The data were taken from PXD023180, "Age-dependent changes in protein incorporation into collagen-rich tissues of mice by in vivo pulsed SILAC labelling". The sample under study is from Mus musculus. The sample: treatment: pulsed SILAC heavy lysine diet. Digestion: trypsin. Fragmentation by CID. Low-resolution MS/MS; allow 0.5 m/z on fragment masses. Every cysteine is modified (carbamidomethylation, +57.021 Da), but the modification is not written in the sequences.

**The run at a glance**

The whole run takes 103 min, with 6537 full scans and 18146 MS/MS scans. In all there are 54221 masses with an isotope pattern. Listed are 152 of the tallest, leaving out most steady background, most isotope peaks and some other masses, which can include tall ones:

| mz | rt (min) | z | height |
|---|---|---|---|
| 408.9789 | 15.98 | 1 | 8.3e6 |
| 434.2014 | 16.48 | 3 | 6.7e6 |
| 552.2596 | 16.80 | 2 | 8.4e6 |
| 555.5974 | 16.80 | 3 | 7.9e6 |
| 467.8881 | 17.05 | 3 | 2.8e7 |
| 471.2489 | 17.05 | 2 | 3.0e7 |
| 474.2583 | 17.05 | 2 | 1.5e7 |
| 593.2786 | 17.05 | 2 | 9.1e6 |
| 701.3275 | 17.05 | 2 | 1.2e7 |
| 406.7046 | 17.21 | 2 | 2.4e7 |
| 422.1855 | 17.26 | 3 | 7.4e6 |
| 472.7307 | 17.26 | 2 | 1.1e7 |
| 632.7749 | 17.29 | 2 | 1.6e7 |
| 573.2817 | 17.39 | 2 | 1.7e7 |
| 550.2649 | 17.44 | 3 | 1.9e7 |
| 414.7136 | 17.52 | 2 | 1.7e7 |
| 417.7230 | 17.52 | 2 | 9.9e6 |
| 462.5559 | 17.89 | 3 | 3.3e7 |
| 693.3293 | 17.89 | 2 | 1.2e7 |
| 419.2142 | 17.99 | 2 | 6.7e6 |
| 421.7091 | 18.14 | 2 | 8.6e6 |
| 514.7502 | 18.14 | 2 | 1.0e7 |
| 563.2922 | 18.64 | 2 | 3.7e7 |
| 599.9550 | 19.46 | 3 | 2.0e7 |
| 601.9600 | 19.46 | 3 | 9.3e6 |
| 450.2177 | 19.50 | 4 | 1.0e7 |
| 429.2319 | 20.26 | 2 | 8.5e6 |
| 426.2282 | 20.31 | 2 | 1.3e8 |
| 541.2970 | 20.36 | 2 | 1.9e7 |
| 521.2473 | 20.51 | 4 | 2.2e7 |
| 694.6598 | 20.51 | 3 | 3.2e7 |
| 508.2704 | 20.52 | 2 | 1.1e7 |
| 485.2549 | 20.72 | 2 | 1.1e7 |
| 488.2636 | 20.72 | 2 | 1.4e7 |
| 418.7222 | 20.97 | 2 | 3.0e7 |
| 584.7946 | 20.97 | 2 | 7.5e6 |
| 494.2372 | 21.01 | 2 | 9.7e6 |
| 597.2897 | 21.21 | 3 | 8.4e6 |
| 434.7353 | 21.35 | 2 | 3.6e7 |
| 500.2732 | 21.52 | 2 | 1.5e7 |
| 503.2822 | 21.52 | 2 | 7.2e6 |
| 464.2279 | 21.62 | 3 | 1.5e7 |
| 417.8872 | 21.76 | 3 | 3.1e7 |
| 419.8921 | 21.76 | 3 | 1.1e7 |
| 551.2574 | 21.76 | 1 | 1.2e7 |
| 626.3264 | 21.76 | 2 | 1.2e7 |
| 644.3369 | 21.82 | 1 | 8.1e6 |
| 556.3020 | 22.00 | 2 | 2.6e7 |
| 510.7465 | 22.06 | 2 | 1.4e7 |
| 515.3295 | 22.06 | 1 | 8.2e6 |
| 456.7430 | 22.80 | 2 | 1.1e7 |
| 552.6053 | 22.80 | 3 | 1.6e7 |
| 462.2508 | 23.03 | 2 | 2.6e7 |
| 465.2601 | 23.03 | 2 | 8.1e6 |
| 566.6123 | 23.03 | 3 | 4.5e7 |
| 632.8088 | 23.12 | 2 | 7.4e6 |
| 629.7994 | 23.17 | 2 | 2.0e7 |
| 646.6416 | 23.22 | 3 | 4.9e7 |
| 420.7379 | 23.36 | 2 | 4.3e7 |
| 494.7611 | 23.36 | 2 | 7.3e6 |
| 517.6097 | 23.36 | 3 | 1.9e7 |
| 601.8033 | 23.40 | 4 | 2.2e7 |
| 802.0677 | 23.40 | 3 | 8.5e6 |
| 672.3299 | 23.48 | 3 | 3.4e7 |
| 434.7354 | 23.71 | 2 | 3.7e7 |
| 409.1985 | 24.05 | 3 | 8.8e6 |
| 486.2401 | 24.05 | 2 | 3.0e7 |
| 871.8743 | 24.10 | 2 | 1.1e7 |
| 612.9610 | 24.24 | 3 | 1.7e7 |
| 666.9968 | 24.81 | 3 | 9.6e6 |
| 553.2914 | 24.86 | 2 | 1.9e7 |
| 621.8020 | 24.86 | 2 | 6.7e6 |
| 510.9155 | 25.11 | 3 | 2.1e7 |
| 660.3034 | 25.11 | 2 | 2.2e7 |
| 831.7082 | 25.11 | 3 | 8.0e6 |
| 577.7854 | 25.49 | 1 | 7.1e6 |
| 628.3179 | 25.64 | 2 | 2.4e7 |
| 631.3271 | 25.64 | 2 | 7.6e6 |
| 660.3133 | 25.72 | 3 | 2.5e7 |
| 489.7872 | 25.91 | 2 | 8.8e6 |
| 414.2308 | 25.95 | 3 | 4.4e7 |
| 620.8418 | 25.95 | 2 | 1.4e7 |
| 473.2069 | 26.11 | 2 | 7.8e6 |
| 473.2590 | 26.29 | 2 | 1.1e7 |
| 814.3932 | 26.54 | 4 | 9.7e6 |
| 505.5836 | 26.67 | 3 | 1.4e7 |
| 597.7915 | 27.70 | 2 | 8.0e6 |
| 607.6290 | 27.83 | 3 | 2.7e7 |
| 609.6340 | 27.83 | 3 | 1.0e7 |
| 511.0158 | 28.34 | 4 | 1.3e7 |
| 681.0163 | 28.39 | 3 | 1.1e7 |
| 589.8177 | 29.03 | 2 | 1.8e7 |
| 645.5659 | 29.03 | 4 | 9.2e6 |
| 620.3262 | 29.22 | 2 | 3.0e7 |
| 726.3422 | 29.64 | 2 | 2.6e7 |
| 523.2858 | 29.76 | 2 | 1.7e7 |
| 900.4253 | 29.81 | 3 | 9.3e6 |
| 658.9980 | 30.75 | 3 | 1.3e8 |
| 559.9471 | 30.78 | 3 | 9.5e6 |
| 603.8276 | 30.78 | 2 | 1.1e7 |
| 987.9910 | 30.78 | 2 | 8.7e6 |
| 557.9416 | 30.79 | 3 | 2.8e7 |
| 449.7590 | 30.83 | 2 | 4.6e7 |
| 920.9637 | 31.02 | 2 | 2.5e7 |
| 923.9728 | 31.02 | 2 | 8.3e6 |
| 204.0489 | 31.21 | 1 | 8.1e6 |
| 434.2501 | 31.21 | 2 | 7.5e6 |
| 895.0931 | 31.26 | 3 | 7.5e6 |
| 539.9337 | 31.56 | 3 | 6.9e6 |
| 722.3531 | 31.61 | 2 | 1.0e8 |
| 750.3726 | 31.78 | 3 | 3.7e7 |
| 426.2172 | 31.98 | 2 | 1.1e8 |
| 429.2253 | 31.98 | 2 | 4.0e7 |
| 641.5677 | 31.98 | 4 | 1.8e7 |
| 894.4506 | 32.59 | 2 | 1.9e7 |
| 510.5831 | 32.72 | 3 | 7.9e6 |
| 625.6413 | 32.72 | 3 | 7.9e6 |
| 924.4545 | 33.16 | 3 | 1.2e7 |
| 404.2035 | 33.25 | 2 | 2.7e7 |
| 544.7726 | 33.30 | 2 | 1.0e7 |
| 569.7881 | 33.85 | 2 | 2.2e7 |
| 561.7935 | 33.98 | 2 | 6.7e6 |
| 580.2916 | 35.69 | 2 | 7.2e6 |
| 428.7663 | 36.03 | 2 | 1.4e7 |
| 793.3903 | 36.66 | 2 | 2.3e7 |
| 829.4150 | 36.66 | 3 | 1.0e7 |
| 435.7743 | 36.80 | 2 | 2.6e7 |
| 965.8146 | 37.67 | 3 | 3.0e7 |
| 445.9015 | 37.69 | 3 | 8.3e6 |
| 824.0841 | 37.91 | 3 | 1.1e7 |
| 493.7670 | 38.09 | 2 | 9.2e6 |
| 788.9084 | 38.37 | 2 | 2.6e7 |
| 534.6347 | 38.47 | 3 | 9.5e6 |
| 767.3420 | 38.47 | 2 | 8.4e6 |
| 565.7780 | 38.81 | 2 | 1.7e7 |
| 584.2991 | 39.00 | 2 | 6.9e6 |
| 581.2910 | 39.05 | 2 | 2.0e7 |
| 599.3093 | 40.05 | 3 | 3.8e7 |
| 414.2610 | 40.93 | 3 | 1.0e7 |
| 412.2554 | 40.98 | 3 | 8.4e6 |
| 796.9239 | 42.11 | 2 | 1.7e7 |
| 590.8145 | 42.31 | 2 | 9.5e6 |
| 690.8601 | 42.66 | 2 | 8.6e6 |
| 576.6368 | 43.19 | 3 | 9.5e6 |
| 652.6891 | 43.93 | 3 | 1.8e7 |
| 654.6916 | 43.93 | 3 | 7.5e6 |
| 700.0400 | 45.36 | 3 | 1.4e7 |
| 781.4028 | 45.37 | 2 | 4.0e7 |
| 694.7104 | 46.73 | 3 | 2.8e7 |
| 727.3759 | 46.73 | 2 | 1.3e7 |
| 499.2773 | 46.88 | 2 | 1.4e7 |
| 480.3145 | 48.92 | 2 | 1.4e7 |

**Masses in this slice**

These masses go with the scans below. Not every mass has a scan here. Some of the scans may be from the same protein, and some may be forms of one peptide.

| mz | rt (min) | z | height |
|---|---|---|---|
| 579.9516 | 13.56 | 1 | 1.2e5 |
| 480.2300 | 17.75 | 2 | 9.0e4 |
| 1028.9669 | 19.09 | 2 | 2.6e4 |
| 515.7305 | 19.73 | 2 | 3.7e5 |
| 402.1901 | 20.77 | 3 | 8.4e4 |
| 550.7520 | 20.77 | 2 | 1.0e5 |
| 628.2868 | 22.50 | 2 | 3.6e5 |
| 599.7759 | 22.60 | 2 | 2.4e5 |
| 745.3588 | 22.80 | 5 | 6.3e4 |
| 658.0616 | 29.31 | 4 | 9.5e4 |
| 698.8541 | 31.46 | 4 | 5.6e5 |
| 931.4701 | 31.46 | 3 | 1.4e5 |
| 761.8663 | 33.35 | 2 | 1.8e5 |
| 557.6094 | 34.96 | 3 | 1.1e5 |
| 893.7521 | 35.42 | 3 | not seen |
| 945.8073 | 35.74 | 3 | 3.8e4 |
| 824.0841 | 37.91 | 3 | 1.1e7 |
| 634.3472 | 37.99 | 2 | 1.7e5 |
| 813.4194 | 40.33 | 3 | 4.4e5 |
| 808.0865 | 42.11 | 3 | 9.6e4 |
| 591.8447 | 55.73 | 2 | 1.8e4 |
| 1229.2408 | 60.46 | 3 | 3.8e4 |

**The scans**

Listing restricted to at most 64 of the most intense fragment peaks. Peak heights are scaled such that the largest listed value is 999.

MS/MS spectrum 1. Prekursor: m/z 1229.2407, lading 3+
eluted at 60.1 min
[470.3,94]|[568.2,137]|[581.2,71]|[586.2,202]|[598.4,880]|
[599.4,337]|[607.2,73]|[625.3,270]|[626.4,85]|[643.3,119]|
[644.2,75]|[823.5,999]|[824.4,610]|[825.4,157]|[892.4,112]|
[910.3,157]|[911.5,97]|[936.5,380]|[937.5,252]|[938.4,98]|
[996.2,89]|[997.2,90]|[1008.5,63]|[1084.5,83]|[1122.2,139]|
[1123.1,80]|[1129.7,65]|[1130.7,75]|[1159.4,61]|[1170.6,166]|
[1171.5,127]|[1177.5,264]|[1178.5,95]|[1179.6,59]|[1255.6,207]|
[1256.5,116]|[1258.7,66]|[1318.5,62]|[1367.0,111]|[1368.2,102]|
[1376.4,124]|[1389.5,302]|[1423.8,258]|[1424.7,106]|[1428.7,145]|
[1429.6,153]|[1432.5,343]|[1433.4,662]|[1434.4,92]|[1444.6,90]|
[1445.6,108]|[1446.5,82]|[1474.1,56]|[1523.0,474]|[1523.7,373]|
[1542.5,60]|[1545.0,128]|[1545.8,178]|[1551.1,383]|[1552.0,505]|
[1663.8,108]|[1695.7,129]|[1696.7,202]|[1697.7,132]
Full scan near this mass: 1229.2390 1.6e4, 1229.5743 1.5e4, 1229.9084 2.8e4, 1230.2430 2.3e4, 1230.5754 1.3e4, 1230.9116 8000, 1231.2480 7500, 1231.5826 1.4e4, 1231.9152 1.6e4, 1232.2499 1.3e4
Top candidate: TGDSGPAGPP[Oxidation]GPP[Oxidation]GPPGPP[Oxidation]GPPSGGYDFSFLPQPPQEK - very weak, 30%; alternatively TGDSGPAGPP[Oxidation]GPP[Oxidation]GPP[Oxidation]GPPGPPSGGYDFSFLPQPPQEK - very weak, 5%; alternatively another sequence or form - moderate, 65%
Same sequence; the site is what is uncertain.
Source protein: Collagen alpha-1(I) chain (Col1a1, P11087), if the peptide is right
Fragment matches for the leading candidate: b7-H2O (568.2); y5-NH3 (581.2); b7 (586.2); y5 (598.4); y5 isotope (599.4); b8-H2O (625.3); b8-H2O isotope (626.4); b8 (643.3); y7 (823.5); y7 isotope (824.4); b11-H2O (892.4); b11 (910.3); b11 isotope (911.5); y8 (936.5); y8 isotope (937.5); y18(2+) (996.2); b24-H2O(2+) (1008.5); y21(2+) (1129.7); b14-H2O (1159.4); y10 (1170.6); y10 isotope (1171.5); b14 (1177.5); b14 isotope (1178.5); b28(2+) (1258.7); b17 (1428.7); b17 isotope (1429.6); b31(2+) (1432.5); y29(2+) (1474.1); b33(2+) (1545.0); y31(2+) (1551.1); y34(2+) (1663.8); b20 (1695.7); b36-H2O(2+) (1696.7)

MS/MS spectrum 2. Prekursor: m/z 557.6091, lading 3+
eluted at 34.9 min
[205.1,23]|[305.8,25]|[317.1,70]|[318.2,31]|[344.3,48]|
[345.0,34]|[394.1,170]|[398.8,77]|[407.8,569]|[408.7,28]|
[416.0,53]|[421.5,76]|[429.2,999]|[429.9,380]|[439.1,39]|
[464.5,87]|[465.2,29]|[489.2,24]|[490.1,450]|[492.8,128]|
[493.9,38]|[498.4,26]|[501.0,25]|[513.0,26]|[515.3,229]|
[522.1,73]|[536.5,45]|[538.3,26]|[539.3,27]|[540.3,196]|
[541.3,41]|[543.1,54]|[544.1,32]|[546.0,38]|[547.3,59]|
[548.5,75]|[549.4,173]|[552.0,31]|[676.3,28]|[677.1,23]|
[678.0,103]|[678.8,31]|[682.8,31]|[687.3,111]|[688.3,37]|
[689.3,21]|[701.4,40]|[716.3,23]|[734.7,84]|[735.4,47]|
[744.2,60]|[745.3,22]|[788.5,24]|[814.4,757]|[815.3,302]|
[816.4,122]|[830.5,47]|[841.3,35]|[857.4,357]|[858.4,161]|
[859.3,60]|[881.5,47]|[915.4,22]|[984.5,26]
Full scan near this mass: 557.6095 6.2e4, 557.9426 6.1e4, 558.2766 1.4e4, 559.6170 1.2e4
Top candidate: GERGFPGLP[Oxidation]GPSGEP[Oxidation]GK - moderate, 75%; alternatively another sequence or form - very weak, 25%
Source protein: Collagen alpha-1(I) chain (Col1a1, P11087) (or a close relative), if the peptide is right
Fragment matches: y3 (317.1); b8(2+) (407.8); y9(2+) (429.2); b9(2+) (464.5); b10(2+) (492.8); b5 (547.3); b14(2+) (678.0); y7 (687.3); y7 isotope (688.3); b7 (701.4); b15(2+) (734.7); b8 (814.4); b8 isotope (815.3); y9 (857.4); y9 isotope (858.4); b10 (984.5)

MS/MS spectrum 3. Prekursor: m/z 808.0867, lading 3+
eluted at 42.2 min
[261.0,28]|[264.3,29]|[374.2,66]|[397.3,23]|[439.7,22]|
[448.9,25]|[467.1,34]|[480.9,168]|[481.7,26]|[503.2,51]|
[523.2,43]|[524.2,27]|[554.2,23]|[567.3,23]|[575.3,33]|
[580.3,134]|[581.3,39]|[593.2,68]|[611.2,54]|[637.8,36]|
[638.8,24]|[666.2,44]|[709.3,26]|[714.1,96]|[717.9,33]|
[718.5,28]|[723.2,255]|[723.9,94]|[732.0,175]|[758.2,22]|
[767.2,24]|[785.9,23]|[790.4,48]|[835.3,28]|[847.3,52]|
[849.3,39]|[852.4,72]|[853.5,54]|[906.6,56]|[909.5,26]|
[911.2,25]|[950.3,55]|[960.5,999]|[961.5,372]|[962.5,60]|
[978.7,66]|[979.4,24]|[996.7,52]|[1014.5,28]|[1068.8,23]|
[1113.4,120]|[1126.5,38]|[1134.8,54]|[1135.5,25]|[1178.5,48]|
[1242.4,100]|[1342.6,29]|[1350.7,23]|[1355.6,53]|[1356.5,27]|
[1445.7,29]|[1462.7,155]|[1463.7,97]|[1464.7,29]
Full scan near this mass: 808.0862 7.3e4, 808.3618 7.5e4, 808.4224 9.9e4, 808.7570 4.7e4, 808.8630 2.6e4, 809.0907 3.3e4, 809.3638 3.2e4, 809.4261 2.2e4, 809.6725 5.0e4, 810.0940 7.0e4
Top candidate: GPPGSAGSPGKDGLNGLP[Oxidation]GPIGPPGPR - weak, 40%; alternatively another sequence or form - weak, 60%
Source protein: Collagen alpha-1(I) chain (Col1a1, P11087), if the peptide is right
Fragment matches: b6 (467.1); y10(2+) (480.9); y5 (523.2); y6 (580.3); y6 isotope (581.3); b8-H2O (593.2); b8 (611.2); b17-H2O(2+) or b17-NH3(2+) (723.2); b17(2+) (732.0); y8 (790.4); y19(2+) (906.6); y10 (960.5); y10 isotope (961.5); y21(2+) (978.7); y25(2+) (1134.8); b14 (1178.5); b17 (1462.7); b17 isotope (1463.7)

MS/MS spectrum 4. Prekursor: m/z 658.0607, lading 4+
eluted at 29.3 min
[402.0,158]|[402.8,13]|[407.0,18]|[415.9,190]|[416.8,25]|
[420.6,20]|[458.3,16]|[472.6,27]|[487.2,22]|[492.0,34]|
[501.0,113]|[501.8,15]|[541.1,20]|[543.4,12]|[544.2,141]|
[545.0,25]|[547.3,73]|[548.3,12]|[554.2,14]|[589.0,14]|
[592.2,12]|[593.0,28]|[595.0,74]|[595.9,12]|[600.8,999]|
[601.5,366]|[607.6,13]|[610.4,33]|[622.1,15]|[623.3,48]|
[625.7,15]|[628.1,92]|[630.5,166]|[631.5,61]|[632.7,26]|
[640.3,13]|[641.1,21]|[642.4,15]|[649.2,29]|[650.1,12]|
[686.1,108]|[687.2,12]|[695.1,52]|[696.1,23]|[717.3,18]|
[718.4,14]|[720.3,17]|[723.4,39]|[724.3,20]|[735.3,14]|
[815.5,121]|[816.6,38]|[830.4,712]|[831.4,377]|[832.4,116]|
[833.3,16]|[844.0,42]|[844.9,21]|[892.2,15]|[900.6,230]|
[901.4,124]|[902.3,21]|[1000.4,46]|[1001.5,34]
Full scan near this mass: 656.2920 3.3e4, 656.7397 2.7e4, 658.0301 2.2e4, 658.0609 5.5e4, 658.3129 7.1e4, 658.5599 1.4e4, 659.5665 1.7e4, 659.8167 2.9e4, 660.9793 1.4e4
Top candidate: GERGFP[Oxidation]GLP[Oxidation]GPSGEP[Oxidation]GKQGPSGSSGER - very weak, 35%; alternatively another sequence or form - moderate, 65%
Source protein: Collagen alpha-1(I) chain (Col1a1, P11087), if the peptide is right
Fragment matches: b8(2+) (415.9); b10(2+) (501.0); y17(3+) (544.2); b5 (547.3); b5 isotope (548.3); b12(2+) (593.0); y19(3+) (600.8); y13(2+) (630.5); b14(2+) or y14-H2O(2+) (686.1); y15(2+) (723.4); y17(2+) (815.5); b8 (830.4); b8 isotope (831.4); y18(2+) (844.0); y19(2+) (900.6); b10 (1000.4); b10 isotope (1001.5)

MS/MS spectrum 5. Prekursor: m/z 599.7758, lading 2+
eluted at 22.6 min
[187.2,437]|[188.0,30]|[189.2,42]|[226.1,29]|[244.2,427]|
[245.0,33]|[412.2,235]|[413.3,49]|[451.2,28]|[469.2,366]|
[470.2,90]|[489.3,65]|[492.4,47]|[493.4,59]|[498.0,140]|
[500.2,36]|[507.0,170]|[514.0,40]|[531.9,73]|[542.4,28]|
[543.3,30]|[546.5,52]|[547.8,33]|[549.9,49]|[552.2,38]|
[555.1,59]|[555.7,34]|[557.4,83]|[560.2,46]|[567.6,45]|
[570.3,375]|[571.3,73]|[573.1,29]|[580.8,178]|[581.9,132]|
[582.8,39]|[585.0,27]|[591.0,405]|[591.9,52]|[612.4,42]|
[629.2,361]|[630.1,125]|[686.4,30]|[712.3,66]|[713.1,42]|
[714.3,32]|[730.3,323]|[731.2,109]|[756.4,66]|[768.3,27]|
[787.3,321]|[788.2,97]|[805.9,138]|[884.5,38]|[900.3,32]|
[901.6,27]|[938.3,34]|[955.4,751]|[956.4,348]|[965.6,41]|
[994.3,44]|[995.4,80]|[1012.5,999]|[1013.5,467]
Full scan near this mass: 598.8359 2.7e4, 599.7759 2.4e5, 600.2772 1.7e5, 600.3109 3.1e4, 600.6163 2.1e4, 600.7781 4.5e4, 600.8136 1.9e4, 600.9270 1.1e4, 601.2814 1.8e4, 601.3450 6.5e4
Top candidate: NGDRGETGPAGPA - very strong, 99%
Source protein: Collagen alpha-1(I) chain (Col1a1, P11087)
Fragment matches: y2 (187.2); y3-H2O (226.1); y3 (244.2); y5 (412.2); y5 isotope (413.3); y6-H2O (451.2); y6 (469.2); y6 isotope (470.2); b5 (500.2); b11(2+) (507.0); y7-H2O (552.2); y7 (570.3); y7 isotope (571.3); precursor-H2O(2+) (591.0); b6 (629.2); b6 isotope (630.1); b7-H2O (712.3); b7 (730.3); b7 isotope (731.2); y9 (756.4); b8 (787.3); b8 isotope (788.2); b10 (955.4); b10 isotope (956.4); b11-NH3 (995.4); b11 (1012.5); b11 isotope (1013.5)

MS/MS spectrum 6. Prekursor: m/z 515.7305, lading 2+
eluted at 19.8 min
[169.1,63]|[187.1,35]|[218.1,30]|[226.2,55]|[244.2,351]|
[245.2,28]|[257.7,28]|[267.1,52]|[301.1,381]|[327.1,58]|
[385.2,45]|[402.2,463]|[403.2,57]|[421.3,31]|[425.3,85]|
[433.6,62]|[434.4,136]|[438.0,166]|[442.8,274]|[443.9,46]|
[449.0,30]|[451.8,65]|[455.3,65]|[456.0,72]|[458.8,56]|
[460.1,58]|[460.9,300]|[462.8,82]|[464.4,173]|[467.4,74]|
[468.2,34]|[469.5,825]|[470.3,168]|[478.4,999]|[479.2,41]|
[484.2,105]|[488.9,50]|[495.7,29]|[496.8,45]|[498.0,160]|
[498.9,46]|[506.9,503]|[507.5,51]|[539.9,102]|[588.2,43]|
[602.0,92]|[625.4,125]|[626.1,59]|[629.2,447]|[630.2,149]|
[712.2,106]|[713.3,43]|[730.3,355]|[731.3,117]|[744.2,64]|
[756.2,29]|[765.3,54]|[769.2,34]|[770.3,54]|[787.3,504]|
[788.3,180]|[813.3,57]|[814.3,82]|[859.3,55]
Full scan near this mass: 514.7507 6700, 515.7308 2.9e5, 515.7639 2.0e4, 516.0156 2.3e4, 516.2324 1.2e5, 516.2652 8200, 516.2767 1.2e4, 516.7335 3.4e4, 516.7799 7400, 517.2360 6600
Relative to scan 5, this peptide measures about 168.09 Da lighter. The peaks in common include scan 5's b6, b7 and b8. Shifted by that mass: that scan's y5 to 244.2 (y3 here), y6 to 301.1 (y4 here), y7 to 402.2 (y5 here), y9 to 588.2 (y7 here).
Top candidate: NGDRGETGPAG - very strong, 99%
Source protein: Collagen alpha-1(I) chain (Col1a1, P11087)
Fragment matches: y3-H2O (226.2); y3 (244.2); y4 (301.1); y5 (402.2); y5 isotope (403.2); b4-H2O (425.3); b9(2+) (442.8); b10(2+) (478.4); precursor-H2O(2+) (506.9); y7 (588.2); b6 (629.2); b6 isotope (630.2); b7-H2O (712.2); b7 (730.3); b7 isotope (731.3); b8-H2O (769.2); b8-NH3 (770.3); b8 (787.3); b8 isotope (788.3); y9 (859.3)

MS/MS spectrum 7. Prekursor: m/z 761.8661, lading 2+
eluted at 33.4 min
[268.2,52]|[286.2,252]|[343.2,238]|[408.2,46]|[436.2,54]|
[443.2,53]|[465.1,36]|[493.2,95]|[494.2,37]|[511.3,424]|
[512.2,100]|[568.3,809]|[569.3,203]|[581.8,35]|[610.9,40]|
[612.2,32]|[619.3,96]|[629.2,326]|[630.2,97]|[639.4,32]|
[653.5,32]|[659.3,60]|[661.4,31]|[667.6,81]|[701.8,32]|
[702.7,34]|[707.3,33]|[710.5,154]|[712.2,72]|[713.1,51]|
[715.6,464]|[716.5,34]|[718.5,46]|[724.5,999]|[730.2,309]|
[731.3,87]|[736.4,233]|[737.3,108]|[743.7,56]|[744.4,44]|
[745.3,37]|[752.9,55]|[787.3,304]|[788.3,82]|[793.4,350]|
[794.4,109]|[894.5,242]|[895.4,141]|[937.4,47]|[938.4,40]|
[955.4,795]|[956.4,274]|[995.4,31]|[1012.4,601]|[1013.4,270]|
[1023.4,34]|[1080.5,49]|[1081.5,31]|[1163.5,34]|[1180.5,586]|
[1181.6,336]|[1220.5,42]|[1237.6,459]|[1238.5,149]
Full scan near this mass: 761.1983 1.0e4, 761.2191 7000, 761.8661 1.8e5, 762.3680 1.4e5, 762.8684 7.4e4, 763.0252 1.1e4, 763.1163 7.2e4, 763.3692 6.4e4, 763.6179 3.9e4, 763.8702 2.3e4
Relative to scan 5, this peptide measures about 324.18 Da heavier. The peaks in common include scan 5's b6, b7, b8, b10 and b11. Shifted by that mass: that scan's y2 to 511.3 (y6 here), y3 to 568.3 (y7 here), y5 to 736.4 (y9 here), y6 to 793.4 (y10 here), y7 to 894.5 (y11 here).
Top candidate: NGDRGETGPAGPAGPIG - very strong, 99%
Source protein: Collagen alpha-1(I) chain (Col1a1, P11087)
Fragment matches: y3-H2O (268.2); y3 (286.2); y4 (343.2); b4 (443.2); y6-H2O (493.2); y6 (511.3); y6 isotope (512.2); y7 (568.3); y7 isotope (569.3); b6-NH3 (612.2); b14(2+) or y14(2+) (619.3); b6 (629.2); b6 isotope (630.2); y8 (639.4); b7-H2O (712.2); y9-H2O (718.5); b16(2+) (724.5); b7 (730.2); b7 isotope (731.3); y9 (736.4); y9 isotope (737.3); precursor-H2O(2+) (752.9); b8 (787.3); b8 isotope (788.3); y10 (793.4); y10 isotope (794.4); y11 (894.5); y11 isotope (895.4); b10-H2O (937.4); b10 (955.4); b10 isotope (956.4); b11-NH3 (995.4); b11 (1012.4); b11 isotope (1013.4); y12 (1023.4); y13 (1080.5); b13-NH3 (1163.5); b13 (1180.5); b13 isotope (1181.6); b14-NH3 (1220.5); b14 (1237.6); b14 isotope (1238.5)

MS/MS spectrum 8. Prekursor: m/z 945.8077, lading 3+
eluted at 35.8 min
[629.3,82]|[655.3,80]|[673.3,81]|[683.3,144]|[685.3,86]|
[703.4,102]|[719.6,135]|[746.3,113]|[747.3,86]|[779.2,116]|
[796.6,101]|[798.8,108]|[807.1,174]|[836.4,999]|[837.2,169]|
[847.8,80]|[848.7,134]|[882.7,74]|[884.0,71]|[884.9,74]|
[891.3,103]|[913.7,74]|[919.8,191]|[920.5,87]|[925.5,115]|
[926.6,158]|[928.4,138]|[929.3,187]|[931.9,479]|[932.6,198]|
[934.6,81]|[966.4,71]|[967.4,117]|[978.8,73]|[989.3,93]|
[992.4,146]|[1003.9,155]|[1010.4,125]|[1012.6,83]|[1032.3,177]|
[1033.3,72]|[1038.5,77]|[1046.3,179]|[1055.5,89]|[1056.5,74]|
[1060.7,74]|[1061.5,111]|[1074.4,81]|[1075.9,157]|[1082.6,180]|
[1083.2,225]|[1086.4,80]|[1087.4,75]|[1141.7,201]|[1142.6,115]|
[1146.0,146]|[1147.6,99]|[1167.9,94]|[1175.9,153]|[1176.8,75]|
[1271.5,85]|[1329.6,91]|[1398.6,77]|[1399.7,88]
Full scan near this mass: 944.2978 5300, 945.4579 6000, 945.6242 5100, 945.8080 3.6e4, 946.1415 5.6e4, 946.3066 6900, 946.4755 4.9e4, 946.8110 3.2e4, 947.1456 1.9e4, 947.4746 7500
Top candidate: [Carbamyl]-NGDRGETGPAGPAGPIGPAGARGPAGPQGPR - very weak, 30%; alternatively another sequence or form - moderate, 70%
Source protein: Collagen alpha-1(I) chain (Col1a1, P11087), if the peptide is right
Fragment matches: y15(2+) (673.3); y8 (779.2); y18(2+) (807.1); y9 (836.4); y20(2+) (891.3); y21(2+) (919.8); y10 (992.4); y23(2+) (1003.9); y24(2+) (1032.3); b11 (1055.5); b11 isotope (1056.5); y25(2+) (1082.6); b26(2+) (1141.7); y27(2+) (1175.9); y14-NH3 (1271.5)

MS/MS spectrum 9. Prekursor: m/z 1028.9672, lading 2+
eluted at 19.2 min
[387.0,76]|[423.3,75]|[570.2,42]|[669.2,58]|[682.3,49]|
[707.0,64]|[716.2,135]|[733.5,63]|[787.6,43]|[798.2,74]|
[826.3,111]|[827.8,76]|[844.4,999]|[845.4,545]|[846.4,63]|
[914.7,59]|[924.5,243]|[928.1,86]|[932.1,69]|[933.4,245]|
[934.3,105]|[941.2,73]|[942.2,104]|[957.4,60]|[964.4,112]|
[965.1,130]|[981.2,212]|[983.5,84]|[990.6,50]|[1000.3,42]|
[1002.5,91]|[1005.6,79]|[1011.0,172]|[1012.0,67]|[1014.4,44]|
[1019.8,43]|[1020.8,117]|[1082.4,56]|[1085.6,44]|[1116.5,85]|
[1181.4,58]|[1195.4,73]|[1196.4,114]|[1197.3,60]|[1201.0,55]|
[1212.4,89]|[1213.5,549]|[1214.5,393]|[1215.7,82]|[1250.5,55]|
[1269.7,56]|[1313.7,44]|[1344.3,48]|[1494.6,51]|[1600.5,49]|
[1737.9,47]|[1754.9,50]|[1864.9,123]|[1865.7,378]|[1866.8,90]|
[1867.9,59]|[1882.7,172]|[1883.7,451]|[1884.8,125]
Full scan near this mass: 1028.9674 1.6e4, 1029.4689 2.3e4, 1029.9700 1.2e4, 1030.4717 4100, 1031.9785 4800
Top candidate: EGSP[Oxidation]GAEGSPGRDGAP[Oxidation]GAKGDR - very weak, 30%; alternatively another sequence or form - moderate, 70%
Source protein: Collagen alpha-1(I) chain (Col1a1, P11087), if the peptide is right
Fragment matches: b4 (387.0); y7 (716.2); y9-H2O (826.3); y9 (844.4); y9 isotope (845.4); y21(2+) (964.4); precursor-H2O(2+) (1019.8); precursor-NH3(2+) (1020.8); b13-H2O (1195.4); b13-NH3 (1196.4); b13-NH3 isotope (1197.3); b13 (1213.5); b13 isotope (1214.5); b17-NH3 (1494.6); b21-H2O (1864.9); b21-NH3 (1865.7); b21-NH3 isotope (1866.8); b21 (1882.7)

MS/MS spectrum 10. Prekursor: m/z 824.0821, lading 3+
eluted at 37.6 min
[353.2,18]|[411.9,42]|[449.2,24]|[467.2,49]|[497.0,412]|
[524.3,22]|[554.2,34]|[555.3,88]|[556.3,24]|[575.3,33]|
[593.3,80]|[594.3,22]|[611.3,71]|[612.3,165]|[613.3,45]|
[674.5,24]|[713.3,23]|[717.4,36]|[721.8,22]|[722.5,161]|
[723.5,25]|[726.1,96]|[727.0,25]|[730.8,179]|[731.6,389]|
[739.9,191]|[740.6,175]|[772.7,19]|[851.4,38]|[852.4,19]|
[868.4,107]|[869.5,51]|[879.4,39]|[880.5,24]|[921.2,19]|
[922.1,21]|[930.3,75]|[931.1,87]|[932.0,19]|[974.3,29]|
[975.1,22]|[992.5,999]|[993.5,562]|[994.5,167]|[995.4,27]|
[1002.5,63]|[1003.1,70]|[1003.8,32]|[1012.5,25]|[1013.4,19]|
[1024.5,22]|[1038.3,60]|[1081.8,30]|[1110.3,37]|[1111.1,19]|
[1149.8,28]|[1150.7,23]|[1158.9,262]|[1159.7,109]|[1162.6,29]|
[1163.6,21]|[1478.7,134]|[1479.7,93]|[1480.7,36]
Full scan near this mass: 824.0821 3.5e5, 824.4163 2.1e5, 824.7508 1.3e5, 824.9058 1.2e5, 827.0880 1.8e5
Top candidate: GPPGSAGSP[Oxidation]GKDGLNGLP[Oxidation]GPIGP[Oxidation]P[Oxidation]GPR - very weak, 35%; alternatively GPPGSAGSP[Oxidation]GKDGLNGLP[Oxidation]GPIGPP[Oxidation]GP[Oxidation]R - very weak, 35%; alternatively another sequence or form - very weak, 30%
Same sequence; the site is what is uncertain.
Source protein: Collagen alpha-1(I) chain (Col1a1, P11087), if the peptide is right
Fragment matches for the leading candidate: b6-H2O (449.2); b6 (467.2); y10(2+) (497.0); b7 (524.3); y5 (555.3); y5 isotope (556.3); b8-H2O (593.3); b8 (611.3); y6 (612.3); y6 isotope (613.3); b16-H2O(2+) (674.5); b17-H2O(2+) (730.8); b17(2+) (739.9); y9 (879.4); y9 isotope (880.5); y10 (992.5); y10 isotope (993.5); y21(2+) (1002.5); b12 (1024.5); y23(2+) (1081.8); y25(2+) (1158.9); y12 (1162.6); y12 isotope (1163.6); b17 (1478.7); b17 isotope (1479.7)

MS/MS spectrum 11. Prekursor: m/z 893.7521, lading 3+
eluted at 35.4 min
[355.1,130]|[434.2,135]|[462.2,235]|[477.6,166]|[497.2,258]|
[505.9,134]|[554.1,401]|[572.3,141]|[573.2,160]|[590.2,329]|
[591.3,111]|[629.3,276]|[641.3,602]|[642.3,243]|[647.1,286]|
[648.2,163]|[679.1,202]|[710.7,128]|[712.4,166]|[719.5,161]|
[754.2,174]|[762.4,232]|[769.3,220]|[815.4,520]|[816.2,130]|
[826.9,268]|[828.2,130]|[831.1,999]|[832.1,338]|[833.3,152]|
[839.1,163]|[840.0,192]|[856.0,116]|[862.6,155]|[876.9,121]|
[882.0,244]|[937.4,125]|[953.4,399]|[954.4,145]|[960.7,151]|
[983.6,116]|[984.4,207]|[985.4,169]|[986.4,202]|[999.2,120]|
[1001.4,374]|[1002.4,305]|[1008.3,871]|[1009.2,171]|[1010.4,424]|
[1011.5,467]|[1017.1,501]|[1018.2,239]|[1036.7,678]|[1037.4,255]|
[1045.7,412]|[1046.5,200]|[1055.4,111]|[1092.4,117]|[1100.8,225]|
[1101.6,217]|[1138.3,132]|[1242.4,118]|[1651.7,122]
Top candidate: unassigned

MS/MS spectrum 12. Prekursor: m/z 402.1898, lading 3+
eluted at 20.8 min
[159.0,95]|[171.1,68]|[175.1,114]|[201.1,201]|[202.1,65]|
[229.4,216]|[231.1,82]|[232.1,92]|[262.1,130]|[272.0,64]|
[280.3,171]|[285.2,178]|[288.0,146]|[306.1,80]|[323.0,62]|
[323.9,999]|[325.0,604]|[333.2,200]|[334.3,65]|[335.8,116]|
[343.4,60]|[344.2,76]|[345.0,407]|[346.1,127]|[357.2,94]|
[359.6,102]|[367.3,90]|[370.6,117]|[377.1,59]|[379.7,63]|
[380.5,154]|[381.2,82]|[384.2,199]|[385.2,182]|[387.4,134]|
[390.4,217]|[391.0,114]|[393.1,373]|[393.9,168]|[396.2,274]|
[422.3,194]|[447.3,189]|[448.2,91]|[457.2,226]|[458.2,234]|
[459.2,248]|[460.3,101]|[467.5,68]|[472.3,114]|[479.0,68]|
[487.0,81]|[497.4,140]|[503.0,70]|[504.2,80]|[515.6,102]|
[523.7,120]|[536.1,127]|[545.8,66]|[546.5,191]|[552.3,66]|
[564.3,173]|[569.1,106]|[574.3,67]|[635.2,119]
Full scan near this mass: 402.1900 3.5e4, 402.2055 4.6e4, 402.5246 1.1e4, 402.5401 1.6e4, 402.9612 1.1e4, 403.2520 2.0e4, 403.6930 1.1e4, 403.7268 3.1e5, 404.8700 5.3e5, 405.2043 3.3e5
Top candidate: TWDPSDQSLR - weak, 50%; alternatively ISRPGDSDDSR - very weak, 10%; alternatively another sequence or form - weak, 40%
Different peptides fit this precursor.
Source protein: Protein shisa-9 (Shisa9, Q9CZN4), if the peptide is right
Fragment matches for the leading candidate: imm(W) (159.0); y1 (175.1); y8(2+) or b8(2+) (459.2); y9(2+) (552.3)

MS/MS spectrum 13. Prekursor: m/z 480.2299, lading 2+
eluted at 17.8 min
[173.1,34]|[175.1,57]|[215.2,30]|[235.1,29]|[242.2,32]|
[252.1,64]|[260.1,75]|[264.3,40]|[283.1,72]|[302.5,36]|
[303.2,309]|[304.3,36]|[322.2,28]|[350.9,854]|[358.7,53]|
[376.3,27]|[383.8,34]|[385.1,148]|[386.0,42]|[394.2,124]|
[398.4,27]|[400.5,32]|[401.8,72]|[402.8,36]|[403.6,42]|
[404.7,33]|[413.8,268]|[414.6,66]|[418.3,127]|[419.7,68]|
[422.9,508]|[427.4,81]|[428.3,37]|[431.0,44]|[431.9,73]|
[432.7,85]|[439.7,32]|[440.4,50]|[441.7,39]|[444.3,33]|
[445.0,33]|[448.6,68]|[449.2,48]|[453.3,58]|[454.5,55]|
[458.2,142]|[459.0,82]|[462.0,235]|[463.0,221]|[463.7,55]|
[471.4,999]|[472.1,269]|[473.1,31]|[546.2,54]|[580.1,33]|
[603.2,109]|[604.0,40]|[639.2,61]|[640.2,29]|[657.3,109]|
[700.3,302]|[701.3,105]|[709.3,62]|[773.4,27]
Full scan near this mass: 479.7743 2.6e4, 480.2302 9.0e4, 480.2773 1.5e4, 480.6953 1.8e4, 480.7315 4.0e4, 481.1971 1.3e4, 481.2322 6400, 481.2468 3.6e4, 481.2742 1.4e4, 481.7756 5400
Top candidate: DGSPGKDGAR - very strong, 99%
Source protein: Collagen alpha-1(I) chain (Col1a1, P11087)
Fragment matches: b2 (173.1); y1 (175.1); b3 (260.1); y3 (303.2); y7(2+) (350.9); y8(2+) (394.2); y9-H2O(2+) (413.8); y4 (418.3); y9(2+) (422.9); precursor-H2O(2+) (471.4); y5 (546.2); y6 (603.2); y6 isotope (604.0); b7-H2O (639.2); b7 (657.3); y7 (700.3); y7 isotope (701.3)

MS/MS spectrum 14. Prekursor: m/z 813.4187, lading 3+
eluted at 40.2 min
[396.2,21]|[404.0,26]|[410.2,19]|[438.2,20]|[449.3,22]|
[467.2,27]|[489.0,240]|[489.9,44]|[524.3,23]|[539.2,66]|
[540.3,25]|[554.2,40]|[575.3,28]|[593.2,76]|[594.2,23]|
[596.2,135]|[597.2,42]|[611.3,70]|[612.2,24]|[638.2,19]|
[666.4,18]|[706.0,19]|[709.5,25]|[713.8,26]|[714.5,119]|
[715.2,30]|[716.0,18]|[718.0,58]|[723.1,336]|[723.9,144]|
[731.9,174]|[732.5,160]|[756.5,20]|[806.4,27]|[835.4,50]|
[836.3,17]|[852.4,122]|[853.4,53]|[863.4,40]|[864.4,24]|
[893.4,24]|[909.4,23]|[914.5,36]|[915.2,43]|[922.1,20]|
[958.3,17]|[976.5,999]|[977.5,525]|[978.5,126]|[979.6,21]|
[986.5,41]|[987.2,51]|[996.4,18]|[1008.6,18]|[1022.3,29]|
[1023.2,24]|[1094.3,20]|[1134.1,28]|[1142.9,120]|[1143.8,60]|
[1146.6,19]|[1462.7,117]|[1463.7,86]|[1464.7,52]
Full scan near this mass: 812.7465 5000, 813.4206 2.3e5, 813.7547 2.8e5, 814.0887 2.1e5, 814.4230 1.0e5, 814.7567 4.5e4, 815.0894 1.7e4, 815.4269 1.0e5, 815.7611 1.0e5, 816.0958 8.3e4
Top candidate: GPPGSAGSPGKDGLNGLP[Oxidation]GPIGPP[Oxidation]GPR - moderate, 65%; alternatively another sequence or form - very weak, 35%
Source protein: Collagen alpha-1(I) chain (Col1a1, P11087), if the peptide is right
Fragment matches: b5 (396.2); b6-H2O (449.3); b6 (467.2); y10(2+) (489.0); b7 (524.3); y5 (539.2); y5 isotope (540.3); b8-H2O (593.2); b8-H2O isotope (594.2); y6 (596.2); y6 isotope (597.2); b8 (611.3); b8 isotope (612.2); y7 (709.5); b17-H2O(2+) (723.1); b17(2+) (731.9); y8 (806.4); y9 (863.4); y9 isotope (864.4); b11 (893.4); y19(2+) (914.5); y10 (976.5); y10 isotope (977.5); y21(2+) (986.5); y25(2+) (1142.9); y12 (1146.6); b17 (1462.7); b17 isotope (1463.7)

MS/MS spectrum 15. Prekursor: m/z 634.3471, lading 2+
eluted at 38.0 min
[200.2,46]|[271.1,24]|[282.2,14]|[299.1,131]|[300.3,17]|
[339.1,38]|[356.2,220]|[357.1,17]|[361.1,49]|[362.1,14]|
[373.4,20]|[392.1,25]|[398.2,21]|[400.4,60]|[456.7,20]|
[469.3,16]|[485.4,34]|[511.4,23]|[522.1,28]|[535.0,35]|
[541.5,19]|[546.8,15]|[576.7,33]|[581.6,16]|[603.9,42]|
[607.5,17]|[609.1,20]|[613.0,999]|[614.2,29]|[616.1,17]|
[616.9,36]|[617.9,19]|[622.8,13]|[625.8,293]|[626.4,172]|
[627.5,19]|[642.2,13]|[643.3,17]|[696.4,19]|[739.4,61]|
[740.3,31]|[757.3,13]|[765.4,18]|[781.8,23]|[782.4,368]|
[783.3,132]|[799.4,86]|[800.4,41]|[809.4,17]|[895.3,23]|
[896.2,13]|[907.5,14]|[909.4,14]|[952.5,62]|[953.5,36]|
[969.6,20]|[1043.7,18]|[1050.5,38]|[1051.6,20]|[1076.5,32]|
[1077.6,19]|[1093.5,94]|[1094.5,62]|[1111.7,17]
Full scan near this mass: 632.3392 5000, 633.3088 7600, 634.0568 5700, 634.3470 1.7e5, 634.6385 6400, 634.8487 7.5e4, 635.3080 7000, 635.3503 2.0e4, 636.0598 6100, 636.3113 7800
Top candidate: [Carbamyl]-GVVGLPGQRGER - strong, 85%; alternatively another sequence or form - very weak, 15%
Source protein: Collagen alpha-1(I) chain (Col1a1, P11087)
Fragment matches: b2 (200.2); a3 (271.1); b3 (299.1); b4-NH3 (339.1); b4 (356.2); b4 isotope (357.1); y3 (361.1); y3 isotope (362.1); y7(2+) (400.4); y8(2+) (456.7); y9(2+) (485.4); y10(2+) (535.0); y7-NH3 (782.4); y7-NH3 isotope (783.3); y7 (799.4); y7 isotope (800.4); b9 (907.5); y9-NH3 (952.5); y9-NH3 isotope (953.5); y10-H2O (1050.5); b11-NH3 (1076.5); b11-NH3 isotope (1077.6); b11 (1093.5); b11 isotope (1094.5)

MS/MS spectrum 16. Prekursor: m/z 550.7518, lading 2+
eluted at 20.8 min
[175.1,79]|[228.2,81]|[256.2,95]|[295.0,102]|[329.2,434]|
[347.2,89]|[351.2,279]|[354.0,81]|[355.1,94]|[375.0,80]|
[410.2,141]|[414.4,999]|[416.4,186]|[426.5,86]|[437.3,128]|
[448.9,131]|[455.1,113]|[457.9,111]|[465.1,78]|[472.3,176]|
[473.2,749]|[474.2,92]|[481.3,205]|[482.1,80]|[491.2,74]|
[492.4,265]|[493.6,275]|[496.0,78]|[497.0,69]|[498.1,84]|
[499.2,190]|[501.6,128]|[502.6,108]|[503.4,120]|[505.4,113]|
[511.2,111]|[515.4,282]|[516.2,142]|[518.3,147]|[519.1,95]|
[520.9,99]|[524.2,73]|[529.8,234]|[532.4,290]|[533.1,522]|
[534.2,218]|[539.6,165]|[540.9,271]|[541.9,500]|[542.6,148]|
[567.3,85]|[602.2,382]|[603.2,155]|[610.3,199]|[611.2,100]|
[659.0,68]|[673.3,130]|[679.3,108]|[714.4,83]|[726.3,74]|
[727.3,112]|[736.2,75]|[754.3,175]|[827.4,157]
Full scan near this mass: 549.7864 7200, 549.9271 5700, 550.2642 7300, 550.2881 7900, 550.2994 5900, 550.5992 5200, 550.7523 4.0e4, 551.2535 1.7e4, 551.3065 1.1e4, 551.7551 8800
Top candidate: EGSPGAEGSPGR - very strong, 99%
Source protein: Collagen alpha-1(I) chain (Col1a1, P11087)
Fragment matches: y1 (175.1); y3 (329.2); b5-H2O (410.2); y9(2+) (414.4); y10(2+) (457.9); y5 (473.2); y5 isotope (474.2); b6-H2O (481.3); b6-H2O isotope (482.1); b6 (499.2); precursor-H2O(2+) (541.9); y6 (602.2); y6 isotope (603.2); b7-H2O (610.3); b7-H2O isotope (611.2); y7 (673.3); b9-H2O (754.3); y9 (827.4)

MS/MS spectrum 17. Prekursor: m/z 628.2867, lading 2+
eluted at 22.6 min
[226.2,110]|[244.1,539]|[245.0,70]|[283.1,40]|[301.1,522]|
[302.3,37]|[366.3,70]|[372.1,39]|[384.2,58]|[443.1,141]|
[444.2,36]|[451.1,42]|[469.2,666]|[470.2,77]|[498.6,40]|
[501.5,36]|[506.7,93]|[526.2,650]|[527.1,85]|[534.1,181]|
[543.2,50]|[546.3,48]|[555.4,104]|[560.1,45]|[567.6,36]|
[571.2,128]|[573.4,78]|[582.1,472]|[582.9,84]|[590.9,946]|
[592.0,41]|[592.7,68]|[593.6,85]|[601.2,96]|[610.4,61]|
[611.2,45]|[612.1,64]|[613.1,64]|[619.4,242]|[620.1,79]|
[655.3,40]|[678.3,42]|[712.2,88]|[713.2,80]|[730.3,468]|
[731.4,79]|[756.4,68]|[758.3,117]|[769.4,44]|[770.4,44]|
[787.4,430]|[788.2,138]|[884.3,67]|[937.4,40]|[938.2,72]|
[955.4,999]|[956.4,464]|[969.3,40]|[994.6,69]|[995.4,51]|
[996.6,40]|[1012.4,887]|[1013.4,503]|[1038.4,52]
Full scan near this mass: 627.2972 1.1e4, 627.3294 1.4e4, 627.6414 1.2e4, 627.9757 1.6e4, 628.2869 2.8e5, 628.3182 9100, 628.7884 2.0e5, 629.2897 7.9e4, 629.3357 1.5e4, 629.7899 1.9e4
Against scan 5, this peptide measures about 57.02 Da heavier. Shared peaks include that scan's b7, b8, b10, b11 and b11(2+). Shifted by that mass: that scan's y2 to 244.1 (y3 here), y3 to 301.1 (y4 here), y5 to 469.2 (y6 here), y6 to 526.2 (y7 here).
Top candidate: NGDRGETGPAGPAG - very strong, 99%
Source protein: Collagen alpha-1(I) chain (Col1a1, P11087)
Fragment matches: y3-H2O or y6-H2O(2+) (226.2); y3 (244.1); y4-H2O (283.1); y4 (301.1); y5 (372.1); b4 (443.1); b4 isotope (444.2); y6 (469.2); y6 isotope (470.2); b11(2+) (506.7); y7 (526.2); y7 isotope (527.1); b12(2+) (555.4); y13(2+) (571.2); b13(2+) (590.9); a6 (601.2); precursor-H2O(2+) (619.4); b7-H2O (712.2); b7 (730.3); b7 isotope (731.4); y9 (756.4); b8-H2O (769.4); b8 (787.4); b8 isotope (788.2); b9 (884.3); b10-H2O (937.4); b10 (955.4); b10 isotope (956.4); b11 (1012.4); b11 isotope (1013.4)

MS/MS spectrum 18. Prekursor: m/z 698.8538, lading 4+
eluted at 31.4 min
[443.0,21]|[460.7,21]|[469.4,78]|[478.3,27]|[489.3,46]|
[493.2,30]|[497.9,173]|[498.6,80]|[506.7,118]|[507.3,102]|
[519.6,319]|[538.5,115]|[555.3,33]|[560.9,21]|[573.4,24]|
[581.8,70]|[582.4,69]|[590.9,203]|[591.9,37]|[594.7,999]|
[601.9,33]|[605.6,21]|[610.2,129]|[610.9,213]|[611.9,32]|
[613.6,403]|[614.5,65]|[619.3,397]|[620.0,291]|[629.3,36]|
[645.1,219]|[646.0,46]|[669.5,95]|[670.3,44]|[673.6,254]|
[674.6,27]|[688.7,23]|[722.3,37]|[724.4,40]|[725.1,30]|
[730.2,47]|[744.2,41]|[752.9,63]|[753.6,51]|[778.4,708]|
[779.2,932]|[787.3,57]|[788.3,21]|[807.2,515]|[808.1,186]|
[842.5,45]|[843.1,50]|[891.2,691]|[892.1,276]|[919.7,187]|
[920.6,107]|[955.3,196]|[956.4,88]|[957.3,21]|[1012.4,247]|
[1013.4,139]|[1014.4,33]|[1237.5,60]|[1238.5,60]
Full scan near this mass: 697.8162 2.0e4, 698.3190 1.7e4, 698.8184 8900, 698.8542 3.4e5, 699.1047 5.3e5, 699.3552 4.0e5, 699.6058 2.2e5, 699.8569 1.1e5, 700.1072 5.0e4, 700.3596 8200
Compared with scan 7, the neutral mass is about 1269.67 Da heavier. Recurring here: that scan's b6, b7, b8, b10, b11, b14 and b16(2+).
Top candidate: NGDRGETGPAGPAGPIGPAGARGPAGPQGPR - strong, 90%
Source protein: Collagen alpha-1(I) chain (Col1a1, P11087)
Fragment matches: b11(2+) (506.7); y17(3+) (519.6); y18(3+) (538.5); b13(2+) (590.9); y20(3+) (594.7); y21(3+) (613.6); b14(2+) (619.3); b6 (629.3); y14(2+) (645.1); y23(3+) (669.5); y15(2+) (673.6); b16(2+) (724.4); b7 (730.2); b17(2+) (752.9); y17(2+) (778.4); y8 (779.2); b8 (787.3); b8 isotope (788.3); y18(2+) (807.2); y19(2+) (842.5); y20(2+) (891.2); y21(2+) (919.7); b10 (955.3); b10 isotope (956.4); b11 (1012.4); b11 isotope (1013.4); b14 (1237.5)

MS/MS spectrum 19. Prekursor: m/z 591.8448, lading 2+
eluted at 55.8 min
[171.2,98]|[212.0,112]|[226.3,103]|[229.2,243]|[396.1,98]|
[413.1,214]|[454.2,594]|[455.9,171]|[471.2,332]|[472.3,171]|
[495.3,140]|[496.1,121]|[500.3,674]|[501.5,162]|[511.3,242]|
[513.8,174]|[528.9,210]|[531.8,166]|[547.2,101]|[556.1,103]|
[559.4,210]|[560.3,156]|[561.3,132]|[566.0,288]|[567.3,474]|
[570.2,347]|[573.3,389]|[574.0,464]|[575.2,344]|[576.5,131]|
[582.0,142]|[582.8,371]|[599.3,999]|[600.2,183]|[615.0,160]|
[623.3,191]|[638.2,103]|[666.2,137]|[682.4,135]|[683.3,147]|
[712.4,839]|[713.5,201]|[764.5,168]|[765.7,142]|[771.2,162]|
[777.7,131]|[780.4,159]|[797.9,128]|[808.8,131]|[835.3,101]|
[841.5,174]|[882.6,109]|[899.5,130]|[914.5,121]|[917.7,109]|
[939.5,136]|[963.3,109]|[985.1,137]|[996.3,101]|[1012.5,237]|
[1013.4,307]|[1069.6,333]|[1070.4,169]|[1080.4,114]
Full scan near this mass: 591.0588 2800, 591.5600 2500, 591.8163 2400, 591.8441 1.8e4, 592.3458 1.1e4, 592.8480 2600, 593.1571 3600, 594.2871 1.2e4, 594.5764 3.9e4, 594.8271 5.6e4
Top candidate: LGGNEIVSFLK[Label:13C(6)] - very strong, 99%
Source protein: Dolichol-phosphate mannosyltransferase subunit 1 (Dpm1, O70152)
Fragment matches: b2 (171.2); b5-NH3 (454.2); b5 (471.2); y4 (500.3); y4 isotope (501.5); b6-NH3 (567.3); precursor-H2O(2+) (582.8); y5 (599.3); y5 isotope (600.2); b7 (683.3); y6 (712.4); y6 isotope (713.5); y7 (841.5); b9-H2O (899.5); y9 or b10-H2O (1012.5); y10 (1069.6); y10 isotope (1070.4)

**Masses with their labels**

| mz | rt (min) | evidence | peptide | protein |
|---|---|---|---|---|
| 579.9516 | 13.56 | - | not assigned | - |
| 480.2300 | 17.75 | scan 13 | DGSPGKDGAR | Col1a1 |
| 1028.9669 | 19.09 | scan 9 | EGSP[Oxidation]GAEGSPGRDGAP[Oxidation]GAKGDR (only a guess) | Col1a1, if the peptide is right |
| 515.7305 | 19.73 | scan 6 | NGDRGETGPAG | Col1a1 |
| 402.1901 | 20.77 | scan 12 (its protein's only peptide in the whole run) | TWDPSDQSLR (only a guess) | Shisa9, if the peptide is right (rests on one peptide) |
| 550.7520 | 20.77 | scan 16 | EGSPGAEGSPGR | Col1a1 |
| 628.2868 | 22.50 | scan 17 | NGDRGETGPAGPAG | Col1a1 |
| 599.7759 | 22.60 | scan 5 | NGDRGETGPAGPA | Col1a1 |
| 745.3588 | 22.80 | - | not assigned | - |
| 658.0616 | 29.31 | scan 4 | GERGFP[Oxidation]GLP[Oxidation]GPSGEP[Oxidation]GKQGPSGSSGER (only a guess) | Col1a1, if the peptide is right |
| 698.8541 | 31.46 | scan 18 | NGDRGETGPAGPAGPIGPAGARGPAGPQGPR | Col1a1 |
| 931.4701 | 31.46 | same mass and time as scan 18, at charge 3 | NGDRGETGPAGPAGPIGPAGARGPAGPQGPR | Col1a1 |
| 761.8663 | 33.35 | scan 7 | NGDRGETGPAGPAGPIG | Col1a1 |
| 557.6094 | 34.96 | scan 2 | GERGFPGLP[Oxidation]GPSGEP[Oxidation]GK (uncertain) | Col1a1 (or a close relative), if the peptide is right |
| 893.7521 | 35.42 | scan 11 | not assigned | - |
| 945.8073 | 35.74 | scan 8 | [Carbamyl]-NGDRGETGPAGPAGPIGPAGARGPAGPQGPR (only a guess) | Col1a1, if the peptide is right |
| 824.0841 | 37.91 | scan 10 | GPPGSAGSP[Oxidation]GKDGLNGLP[Oxidation]GPIGP[Oxidation]P[Oxidation]GPR (only a guess) | Col1a1, if the peptide is right |
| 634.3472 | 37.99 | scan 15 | [Carbamyl]-GVVGLPGQRGER | Col1a1 |
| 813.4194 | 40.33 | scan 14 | GPPGSAGSPGKDGLNGLP[Oxidation]GPIGPP[Oxidation]GPR (uncertain) | Col1a1, if the peptide is right |
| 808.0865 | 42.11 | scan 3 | GPPGSAGSPGKDGLNGLP[Oxidation]GPIGPPGPR (only a guess) | Col1a1, if the peptide is right |
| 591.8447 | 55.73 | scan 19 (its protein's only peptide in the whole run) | LGGNEIVSFLK[Label:13C(6)] | Dpm1 (rests on one peptide) |
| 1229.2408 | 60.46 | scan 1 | TGDSGPAGPP[Oxidation]GPP[Oxidation]GPPGPP[Oxidation]GPPSGGYDFSFLPQPPQEK (only a guess) | Col1a1, if the peptide is right |

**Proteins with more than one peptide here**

- Scans 5, 6, 7, 13, 15, 16, 17 and 18: 8 peptides of Collagen alpha-1(I) chain (Col1a1, P11087). These scans cover residues 743-752, 948-959, 1004-1015 and 1052-1082 of its 1453 residues. Scans 1, 2, 3, 4, 8, 9, 10 and 14 may belong here too.